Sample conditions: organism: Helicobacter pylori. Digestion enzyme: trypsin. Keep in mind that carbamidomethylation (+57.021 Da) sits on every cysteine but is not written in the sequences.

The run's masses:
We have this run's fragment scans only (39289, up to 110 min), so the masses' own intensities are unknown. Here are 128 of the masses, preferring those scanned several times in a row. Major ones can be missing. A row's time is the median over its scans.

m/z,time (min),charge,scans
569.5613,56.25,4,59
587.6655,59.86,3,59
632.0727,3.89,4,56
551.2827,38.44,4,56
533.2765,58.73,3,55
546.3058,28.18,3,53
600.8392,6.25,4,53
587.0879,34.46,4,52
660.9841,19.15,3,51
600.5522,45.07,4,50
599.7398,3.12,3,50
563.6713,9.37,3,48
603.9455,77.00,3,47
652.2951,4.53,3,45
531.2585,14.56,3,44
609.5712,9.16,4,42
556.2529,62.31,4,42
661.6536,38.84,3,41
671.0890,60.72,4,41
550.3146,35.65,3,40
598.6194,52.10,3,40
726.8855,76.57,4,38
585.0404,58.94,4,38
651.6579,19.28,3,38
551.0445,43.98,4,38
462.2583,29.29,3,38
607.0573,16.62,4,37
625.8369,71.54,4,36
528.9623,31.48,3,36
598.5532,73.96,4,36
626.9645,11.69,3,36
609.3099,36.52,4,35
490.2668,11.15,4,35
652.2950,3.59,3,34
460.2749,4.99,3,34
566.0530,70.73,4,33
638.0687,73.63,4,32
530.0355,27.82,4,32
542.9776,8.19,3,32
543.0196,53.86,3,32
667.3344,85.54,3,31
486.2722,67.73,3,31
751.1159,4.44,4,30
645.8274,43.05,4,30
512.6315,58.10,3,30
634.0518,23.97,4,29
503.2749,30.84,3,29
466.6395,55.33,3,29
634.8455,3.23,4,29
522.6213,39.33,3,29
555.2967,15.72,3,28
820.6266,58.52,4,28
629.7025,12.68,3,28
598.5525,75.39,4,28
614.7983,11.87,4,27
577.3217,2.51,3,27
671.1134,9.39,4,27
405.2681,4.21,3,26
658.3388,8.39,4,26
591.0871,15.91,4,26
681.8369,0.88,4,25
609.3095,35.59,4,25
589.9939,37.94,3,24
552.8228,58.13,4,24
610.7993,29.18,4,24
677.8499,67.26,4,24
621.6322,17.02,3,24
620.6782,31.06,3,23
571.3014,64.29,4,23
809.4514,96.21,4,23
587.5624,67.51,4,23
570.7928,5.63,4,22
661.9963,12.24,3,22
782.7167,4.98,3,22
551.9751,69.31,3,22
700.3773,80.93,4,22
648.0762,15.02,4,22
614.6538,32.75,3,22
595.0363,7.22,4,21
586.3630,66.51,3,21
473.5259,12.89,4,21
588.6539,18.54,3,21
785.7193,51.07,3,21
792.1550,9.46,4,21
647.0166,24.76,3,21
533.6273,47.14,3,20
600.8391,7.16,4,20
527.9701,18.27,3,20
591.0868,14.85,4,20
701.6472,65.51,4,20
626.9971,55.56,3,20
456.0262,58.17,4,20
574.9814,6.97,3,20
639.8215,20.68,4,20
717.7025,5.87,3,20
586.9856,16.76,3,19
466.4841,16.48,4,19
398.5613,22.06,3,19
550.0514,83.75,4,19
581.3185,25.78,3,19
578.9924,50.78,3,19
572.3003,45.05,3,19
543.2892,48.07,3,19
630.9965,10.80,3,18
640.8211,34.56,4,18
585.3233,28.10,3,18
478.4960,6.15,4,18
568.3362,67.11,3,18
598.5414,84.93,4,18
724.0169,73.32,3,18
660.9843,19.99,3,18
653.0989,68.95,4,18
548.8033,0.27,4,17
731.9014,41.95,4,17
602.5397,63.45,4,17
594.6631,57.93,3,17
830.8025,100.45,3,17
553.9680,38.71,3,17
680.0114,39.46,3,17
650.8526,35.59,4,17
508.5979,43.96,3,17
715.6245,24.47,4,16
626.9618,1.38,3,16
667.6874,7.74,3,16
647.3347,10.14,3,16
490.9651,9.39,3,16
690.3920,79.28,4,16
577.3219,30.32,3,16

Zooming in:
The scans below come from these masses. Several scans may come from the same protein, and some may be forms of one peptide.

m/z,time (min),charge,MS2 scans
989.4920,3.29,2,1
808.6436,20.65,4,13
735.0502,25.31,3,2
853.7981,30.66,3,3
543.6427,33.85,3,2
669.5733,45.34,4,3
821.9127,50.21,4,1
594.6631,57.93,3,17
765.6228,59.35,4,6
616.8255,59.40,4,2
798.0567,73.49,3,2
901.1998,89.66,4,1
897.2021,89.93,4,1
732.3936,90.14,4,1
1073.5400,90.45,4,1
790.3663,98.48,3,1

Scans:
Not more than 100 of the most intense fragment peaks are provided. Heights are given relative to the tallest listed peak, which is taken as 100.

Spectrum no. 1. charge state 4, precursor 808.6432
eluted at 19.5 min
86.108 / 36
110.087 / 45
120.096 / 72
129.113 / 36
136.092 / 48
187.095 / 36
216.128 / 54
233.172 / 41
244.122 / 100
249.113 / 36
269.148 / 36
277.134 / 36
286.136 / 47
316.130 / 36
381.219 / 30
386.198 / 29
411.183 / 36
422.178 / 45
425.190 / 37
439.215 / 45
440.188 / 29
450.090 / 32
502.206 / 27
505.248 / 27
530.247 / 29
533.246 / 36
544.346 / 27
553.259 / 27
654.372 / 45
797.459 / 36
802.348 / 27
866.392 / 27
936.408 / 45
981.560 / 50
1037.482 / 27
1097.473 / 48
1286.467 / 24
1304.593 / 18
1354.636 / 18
Suggested sequence: unidentified

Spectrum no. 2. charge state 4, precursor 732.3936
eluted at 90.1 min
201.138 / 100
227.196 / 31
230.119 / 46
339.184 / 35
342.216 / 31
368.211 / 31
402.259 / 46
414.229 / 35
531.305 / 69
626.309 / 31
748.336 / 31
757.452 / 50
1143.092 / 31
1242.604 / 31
Suggested sequence: DIITQAPIDFEDVREVSLQLLENLR (low)
Identified fragments: 531.305 y4 | 757.452 y6 | 402.259 y3 | 342.216 b3 | 1143.092 y19++

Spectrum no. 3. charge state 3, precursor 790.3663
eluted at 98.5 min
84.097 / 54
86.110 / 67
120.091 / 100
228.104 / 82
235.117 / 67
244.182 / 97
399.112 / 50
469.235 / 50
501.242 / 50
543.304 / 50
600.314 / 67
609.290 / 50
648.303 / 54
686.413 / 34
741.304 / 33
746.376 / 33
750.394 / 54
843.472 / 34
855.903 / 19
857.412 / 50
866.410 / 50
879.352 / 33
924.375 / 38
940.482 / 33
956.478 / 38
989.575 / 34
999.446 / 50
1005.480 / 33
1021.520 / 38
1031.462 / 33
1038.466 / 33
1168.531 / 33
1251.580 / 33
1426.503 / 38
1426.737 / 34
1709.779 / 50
Suggested sequence: unknown

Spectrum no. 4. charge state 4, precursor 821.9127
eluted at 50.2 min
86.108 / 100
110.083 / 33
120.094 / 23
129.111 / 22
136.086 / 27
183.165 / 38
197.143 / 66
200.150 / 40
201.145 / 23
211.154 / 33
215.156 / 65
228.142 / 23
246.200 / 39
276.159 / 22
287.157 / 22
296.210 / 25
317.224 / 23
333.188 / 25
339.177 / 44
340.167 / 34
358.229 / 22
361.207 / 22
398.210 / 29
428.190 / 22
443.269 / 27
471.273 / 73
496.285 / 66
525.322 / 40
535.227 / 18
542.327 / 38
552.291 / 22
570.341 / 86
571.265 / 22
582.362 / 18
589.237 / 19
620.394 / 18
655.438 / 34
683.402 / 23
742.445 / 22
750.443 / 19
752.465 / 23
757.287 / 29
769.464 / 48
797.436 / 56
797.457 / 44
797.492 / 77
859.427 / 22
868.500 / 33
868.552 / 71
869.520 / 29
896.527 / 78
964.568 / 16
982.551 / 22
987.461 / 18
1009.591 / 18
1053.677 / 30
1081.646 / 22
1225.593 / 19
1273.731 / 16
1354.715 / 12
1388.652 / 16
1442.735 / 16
Suggested sequence: no peptide assigned

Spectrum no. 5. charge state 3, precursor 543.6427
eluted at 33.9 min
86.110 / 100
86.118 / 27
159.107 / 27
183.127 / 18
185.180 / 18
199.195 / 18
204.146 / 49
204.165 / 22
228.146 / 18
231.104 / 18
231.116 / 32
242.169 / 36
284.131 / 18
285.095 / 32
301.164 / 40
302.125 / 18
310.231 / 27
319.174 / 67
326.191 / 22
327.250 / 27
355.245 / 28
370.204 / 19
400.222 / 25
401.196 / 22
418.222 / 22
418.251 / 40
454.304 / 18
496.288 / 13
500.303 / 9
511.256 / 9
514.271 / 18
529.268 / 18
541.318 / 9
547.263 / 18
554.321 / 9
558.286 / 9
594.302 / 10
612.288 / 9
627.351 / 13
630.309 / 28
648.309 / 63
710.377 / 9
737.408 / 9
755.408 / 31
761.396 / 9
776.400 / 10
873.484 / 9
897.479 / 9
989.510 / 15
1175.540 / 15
Suggested sequence: no reliable match

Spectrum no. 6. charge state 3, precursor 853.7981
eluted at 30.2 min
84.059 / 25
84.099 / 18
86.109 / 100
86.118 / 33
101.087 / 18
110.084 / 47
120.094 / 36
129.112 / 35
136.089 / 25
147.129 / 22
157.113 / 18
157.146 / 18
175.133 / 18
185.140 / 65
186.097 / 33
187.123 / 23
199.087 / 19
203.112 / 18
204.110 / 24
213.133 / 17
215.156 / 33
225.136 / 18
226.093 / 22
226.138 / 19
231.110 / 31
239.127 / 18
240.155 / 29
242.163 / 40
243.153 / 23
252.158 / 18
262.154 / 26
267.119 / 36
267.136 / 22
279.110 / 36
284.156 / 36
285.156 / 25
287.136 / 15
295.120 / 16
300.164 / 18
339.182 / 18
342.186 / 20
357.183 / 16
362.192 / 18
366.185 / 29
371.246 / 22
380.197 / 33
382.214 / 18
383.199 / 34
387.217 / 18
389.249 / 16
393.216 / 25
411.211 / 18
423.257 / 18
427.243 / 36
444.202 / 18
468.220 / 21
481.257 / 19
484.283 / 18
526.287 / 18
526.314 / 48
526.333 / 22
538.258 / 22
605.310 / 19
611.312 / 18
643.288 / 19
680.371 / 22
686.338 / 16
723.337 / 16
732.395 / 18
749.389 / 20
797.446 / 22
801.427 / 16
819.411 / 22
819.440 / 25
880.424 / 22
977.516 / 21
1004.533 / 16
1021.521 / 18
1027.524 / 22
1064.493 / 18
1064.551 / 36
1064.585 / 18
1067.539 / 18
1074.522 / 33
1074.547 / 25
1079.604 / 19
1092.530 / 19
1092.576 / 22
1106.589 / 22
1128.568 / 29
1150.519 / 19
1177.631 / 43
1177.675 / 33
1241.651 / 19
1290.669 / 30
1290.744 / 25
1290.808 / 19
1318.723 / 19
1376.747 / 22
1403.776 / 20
Suggested sequence: LGISKYHAHLTPEDKAQIVSSHK (low); or AEPSMILELERLYRINEDVLR (very low)
The fragments do not clearly separate these candidates.
Identified fragments for the leading candidate: 427.243 b8-NH3++ | 1290.744 a12 | 267.136 y2-NH3 | 1241.651 y11 | 1318.723 b12

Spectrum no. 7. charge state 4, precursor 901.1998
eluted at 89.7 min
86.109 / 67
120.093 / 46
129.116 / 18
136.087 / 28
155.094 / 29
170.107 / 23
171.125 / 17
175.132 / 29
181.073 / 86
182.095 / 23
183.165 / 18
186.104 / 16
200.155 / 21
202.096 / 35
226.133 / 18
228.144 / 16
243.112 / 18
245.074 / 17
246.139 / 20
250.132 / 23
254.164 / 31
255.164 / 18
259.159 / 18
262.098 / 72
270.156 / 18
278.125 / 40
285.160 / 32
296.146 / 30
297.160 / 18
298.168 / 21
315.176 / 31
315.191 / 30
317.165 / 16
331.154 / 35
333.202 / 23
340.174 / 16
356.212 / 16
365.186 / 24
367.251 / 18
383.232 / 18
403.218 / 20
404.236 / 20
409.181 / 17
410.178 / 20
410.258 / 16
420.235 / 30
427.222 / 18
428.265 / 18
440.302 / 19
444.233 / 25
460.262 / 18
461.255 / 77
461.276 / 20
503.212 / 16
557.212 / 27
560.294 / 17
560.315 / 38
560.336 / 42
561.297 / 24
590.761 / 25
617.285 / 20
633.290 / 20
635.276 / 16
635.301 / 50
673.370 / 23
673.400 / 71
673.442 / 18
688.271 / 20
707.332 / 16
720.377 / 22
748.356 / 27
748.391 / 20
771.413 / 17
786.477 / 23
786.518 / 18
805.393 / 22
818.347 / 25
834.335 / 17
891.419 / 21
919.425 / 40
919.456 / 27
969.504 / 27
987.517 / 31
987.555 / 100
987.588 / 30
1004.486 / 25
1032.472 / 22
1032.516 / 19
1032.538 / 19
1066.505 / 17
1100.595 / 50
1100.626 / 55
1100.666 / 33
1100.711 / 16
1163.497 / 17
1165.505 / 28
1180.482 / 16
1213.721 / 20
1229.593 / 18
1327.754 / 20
Suggested sequence: NM[+15.9949]PQNSHAIGNIIGGFMQANYNILSNLIVGAGTR (high)
Identified fragments: 987.555 y10 | 461.255 y5 | 673.400 y7 | 1100.626 y11 | 560.315 y6 | 331.154 a3 | 285.160 internal IGN | 315.176 y3-H2O | 444.233 y5-NH3 | 590.761 b11++ | 786.477 y8 | 891.419 b17-NH3++ | 688.271 b6 | 1327.754 y13 | 1213.721 y12 | 404.236 y4 | 410.178 internal NSHA | 1032.538 y19-H2O++ | 129.116 immonium R | 1229.593 b12-CH4SO | 1163.497 b11-NH3 | 1066.505 b10 | 1180.482 b11

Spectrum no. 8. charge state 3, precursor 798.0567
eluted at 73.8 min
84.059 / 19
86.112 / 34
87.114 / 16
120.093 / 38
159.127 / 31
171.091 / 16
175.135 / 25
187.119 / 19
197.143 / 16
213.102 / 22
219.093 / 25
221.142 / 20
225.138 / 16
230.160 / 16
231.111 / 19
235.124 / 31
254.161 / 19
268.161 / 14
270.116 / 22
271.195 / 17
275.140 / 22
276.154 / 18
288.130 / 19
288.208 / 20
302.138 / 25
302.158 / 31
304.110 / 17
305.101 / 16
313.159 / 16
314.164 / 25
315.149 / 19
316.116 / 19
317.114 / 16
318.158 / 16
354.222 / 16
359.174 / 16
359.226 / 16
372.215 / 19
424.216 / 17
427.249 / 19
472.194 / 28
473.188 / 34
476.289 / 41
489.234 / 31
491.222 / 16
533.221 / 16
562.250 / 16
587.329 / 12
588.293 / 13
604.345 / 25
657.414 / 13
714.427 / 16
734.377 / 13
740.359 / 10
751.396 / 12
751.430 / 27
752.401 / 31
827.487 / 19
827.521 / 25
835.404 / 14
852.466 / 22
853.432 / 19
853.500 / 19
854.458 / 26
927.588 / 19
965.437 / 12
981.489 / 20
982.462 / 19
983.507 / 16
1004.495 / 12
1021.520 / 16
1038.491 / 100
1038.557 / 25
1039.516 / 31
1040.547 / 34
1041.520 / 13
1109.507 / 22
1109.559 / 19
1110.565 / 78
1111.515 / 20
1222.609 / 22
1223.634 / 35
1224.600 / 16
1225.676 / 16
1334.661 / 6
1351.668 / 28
Suggested sequence: SVDMGFFSGIQLAGETFQ[+0.9840]STLR (very low); or SVDMGFFSGIQLAGETFQSTLR selected as M+1 (very low); or SVDMGFFSGIQ[+0.9840]LAGETFQSTLR (very low)
Identified fragments for the leading candidate: 1110.565 y10 | 476.289 y4 | 1223.634 y11 | 752.401 y6 | 1039.516 y9 | 1351.668 y12 | 472.194 b5-H2O | 302.138 b3 | 288.208 y2 | 853.432 y7 | 372.215 y3-NH3 | 982.462 y8 | 1021.520 y9-H2O | 588.293 y5-NH3 | 734.377 y6-H2O | 587.329 y5-H2O | 965.437 y8-NH3 | 1334.661 y12-NH3

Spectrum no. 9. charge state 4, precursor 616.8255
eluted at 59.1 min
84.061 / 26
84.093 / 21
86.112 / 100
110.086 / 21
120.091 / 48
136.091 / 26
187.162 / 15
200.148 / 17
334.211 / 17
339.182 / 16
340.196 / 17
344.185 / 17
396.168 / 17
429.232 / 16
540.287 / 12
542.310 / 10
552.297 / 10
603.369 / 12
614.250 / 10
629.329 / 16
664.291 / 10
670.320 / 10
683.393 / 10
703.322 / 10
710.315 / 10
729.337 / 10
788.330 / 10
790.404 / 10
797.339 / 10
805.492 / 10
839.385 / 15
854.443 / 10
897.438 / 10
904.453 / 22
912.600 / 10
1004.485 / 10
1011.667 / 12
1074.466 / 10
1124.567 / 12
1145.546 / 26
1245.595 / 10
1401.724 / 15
Suggested sequence: no confident match

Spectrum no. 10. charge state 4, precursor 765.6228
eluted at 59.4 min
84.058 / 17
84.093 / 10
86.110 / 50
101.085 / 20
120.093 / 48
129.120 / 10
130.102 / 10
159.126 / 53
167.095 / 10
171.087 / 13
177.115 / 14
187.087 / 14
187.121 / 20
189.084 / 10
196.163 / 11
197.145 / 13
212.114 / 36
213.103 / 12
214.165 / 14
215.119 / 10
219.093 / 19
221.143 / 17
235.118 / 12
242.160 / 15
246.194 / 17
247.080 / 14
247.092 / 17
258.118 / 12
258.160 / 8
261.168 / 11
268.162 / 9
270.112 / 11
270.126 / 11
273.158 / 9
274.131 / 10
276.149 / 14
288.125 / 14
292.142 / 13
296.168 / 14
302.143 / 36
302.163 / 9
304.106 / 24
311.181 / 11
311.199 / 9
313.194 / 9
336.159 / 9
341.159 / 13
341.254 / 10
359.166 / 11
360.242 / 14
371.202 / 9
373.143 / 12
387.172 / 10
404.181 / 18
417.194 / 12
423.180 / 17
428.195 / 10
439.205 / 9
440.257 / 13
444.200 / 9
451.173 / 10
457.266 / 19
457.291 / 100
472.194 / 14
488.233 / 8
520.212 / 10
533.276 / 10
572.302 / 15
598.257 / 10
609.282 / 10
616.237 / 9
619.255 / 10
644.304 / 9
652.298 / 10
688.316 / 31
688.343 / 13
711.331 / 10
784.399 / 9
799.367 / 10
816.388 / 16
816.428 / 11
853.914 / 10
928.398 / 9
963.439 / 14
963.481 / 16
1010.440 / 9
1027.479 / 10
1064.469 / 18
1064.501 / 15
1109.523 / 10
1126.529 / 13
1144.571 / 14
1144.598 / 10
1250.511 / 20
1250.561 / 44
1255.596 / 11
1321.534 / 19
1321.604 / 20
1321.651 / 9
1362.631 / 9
Suggested sequence: SVDMGFFSGIQLAGETFQSTLRDDPNVK (low)
Identified fragments: 302.143 b3 | 457.266 y4 | 816.388 y14-H2O++ | 572.302 y5 | 472.194 b5-H2O | 440.257 y4-NH3 | 1255.596 y11-NH3 | 1144.598 y10 | 853.914 y15++ | 274.131 a3 | 619.255 b6-H2O | 928.398 b9

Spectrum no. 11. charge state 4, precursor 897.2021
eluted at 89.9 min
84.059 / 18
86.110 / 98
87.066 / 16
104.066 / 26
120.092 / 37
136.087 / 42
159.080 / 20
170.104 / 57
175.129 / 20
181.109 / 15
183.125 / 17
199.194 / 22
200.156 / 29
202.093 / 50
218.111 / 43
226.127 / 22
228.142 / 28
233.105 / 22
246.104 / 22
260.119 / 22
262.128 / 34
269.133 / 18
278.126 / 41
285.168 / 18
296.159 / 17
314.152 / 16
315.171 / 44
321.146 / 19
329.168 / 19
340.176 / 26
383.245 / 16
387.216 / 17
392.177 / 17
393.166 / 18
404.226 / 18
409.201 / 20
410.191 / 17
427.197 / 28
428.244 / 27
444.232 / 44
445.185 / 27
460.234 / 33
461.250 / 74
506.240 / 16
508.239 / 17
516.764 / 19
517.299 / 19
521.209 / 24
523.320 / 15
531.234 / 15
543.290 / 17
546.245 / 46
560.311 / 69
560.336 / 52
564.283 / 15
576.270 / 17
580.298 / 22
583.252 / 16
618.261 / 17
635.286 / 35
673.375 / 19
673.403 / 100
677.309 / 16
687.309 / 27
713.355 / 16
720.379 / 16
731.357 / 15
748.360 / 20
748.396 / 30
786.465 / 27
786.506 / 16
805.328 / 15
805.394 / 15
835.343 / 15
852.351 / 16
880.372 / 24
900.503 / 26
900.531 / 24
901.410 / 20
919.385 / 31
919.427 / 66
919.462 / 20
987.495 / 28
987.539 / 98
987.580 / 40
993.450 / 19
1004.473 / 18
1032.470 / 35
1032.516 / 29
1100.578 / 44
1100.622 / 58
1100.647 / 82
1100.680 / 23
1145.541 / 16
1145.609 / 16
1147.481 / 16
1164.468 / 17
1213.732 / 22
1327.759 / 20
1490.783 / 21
Against scan 7, the neutral mass is about 15.99 Da lighter. Recurring here: scan 7's y5, y6, y7, y8, y10, y11, y12 and y13.
Suggested sequence: NMPQNSHAIGNIIGGFMQANYNILSNLIVGAGTR (high)
Identified fragments: 673.403 y7 | 987.539 y10 | 1100.647 y11 | 461.250 y5 | 560.311 y6 | 315.171 y3-H2O | 444.232 y5-NH3 | 635.286 internal PQNSHA | 1032.470 b10-H2O | 1032.516 y19-H2O++ | 427.197 internal PQNS | 786.465 y8 | 687.309 b13-NH3++ | 445.185 internal MQAN | 428.244 internal NILS | 900.531 y9 | 880.372 b8 | 1213.732 y12 | 1490.783 y14 | 1327.759 y13 | 993.450 b9 | 404.226 y4 | 543.290 y6-NH3 | 1147.481 b11-NH3

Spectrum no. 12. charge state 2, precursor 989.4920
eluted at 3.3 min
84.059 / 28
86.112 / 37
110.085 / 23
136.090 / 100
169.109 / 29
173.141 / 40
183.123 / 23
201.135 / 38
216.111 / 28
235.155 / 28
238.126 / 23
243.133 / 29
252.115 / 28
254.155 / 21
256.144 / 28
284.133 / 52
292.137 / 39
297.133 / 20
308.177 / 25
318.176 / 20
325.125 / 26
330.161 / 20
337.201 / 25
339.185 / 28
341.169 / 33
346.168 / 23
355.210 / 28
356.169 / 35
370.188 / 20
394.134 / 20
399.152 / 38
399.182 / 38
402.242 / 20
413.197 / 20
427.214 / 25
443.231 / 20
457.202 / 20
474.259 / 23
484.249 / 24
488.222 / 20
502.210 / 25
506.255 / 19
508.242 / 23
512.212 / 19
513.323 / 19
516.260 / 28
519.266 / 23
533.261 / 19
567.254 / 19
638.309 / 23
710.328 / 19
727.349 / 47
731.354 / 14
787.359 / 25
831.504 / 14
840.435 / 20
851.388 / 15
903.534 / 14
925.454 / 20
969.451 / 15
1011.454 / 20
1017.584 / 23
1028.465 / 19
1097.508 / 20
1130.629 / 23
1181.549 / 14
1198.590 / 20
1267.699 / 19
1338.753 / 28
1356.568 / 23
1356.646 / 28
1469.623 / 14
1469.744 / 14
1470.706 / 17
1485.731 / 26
Suggested sequence: unassigned

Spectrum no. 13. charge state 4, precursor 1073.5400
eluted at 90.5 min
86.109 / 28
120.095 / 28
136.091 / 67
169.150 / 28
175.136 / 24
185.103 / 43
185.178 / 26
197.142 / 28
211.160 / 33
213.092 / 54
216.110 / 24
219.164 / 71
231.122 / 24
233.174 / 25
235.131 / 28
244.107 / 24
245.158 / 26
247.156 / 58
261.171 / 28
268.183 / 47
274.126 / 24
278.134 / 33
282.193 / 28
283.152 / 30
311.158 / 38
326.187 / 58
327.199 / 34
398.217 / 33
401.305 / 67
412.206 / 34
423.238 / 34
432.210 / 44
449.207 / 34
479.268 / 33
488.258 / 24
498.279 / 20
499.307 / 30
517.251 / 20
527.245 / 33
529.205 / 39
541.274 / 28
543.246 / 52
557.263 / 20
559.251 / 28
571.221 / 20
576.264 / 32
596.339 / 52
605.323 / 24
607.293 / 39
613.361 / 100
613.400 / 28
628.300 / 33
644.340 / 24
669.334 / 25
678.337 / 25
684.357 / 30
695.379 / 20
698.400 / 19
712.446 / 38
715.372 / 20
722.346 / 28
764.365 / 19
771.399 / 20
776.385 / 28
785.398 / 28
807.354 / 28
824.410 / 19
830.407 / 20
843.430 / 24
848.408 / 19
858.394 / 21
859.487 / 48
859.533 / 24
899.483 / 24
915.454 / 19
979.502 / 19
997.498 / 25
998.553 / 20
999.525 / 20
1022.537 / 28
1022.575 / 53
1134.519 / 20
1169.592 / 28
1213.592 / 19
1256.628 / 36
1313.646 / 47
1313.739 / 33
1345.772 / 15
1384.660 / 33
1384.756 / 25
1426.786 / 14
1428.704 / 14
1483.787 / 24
Suggested sequence: FVLVNAGSYALPLAQSMGYGLDLGCLPVAGSFYFVPDLLR (high)
Identified fragments: 613.361 y5 | 136.091 y2-NH3++ | 1022.575 y8 | 596.339 y5-NH3 | 859.487 y7 | 1313.646 y11 | 712.446 y6 | 1256.628 y10 | 327.199 internal LVN | 449.207 internal YGLD | 628.300 internal PLAQSM | 684.357 b7-NH3 | 499.307 y4-NH3 | 1022.537 b10 | 1169.592 y9 | 1384.756 y12 | 1483.787 y13 | 695.379 y6-NH3 | 771.399 b8-NH3 | 1345.772 b13

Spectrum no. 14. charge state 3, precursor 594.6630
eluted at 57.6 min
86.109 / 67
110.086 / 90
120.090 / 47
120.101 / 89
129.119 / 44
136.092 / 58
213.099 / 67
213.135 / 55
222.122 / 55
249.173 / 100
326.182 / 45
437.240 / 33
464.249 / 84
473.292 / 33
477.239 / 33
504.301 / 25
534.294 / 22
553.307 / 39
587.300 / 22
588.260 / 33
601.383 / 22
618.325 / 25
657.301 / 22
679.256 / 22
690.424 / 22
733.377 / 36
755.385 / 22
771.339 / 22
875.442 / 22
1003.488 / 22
Suggested sequence: no confident match

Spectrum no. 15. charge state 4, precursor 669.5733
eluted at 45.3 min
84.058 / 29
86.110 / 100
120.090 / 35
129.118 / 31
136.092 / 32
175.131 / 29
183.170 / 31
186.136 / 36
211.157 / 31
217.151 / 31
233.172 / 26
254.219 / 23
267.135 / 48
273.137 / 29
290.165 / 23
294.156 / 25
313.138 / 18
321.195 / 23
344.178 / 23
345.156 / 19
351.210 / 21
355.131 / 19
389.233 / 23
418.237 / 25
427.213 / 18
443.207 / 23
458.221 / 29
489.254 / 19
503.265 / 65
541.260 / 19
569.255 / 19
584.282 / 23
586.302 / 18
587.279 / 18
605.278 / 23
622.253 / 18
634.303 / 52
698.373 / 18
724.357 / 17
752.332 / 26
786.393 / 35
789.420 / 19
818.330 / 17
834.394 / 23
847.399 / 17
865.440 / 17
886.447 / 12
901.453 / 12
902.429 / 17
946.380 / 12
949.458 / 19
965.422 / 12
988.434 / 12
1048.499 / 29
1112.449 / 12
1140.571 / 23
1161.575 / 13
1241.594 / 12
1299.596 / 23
Suggested sequence: no reliable match

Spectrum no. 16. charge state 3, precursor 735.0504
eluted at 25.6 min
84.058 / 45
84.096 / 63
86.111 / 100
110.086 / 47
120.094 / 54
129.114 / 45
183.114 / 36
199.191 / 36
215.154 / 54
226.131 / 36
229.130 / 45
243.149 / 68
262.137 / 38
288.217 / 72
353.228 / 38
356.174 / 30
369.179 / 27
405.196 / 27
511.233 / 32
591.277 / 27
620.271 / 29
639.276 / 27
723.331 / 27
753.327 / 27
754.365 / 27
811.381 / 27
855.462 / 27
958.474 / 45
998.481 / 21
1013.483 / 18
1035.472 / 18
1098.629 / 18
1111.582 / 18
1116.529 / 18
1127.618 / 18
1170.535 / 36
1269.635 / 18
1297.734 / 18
Suggested sequence: unassigned

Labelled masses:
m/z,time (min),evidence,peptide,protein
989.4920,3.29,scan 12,no label,-
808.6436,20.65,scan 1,no label,-
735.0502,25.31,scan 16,no label,-
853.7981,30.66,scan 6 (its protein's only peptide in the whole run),LGISKYHAHLTPEDKAQIVSSHK (uncertain),"a variant or close relative of Copper-transporting ATPase (A0A7K1NZH7), if the peptide is right (rests on one peptide)"
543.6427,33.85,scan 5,no label,-
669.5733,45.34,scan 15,no label,-
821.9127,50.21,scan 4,no label,-
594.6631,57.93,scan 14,no label,-
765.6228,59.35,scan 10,SVDMGFFSGIQLAGETFQSTLRDDPNVK (uncertain),"alpA, if the peptide is right"
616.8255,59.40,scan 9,no label,-
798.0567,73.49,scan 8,SVDMGFFSGIQLAGETFQ[+0.9840]STLR (only a guess),"alpA, if the peptide is right"
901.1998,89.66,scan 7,NM[+15.9949]PQNSHAIGNIIGGFMQANYNILSNLIVGAGTR,TonB-dependent receptor (A0AB36KEU0)
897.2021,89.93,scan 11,NMPQNSHAIGNIIGGFMQANYNILSNLIVGAGTR,TonB-dependent receptor (A0AB36KEU0)
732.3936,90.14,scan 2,DIITQAPIDFEDVREVSLQLLENLR (uncertain),"HP_0664, if the peptide is right"
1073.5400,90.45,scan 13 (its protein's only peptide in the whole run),FVLVNAGSYALPLAQSMGYGLDLGCLPVAGSFYFVPDLLR,mqo (rests on one peptide)
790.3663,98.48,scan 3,no label,-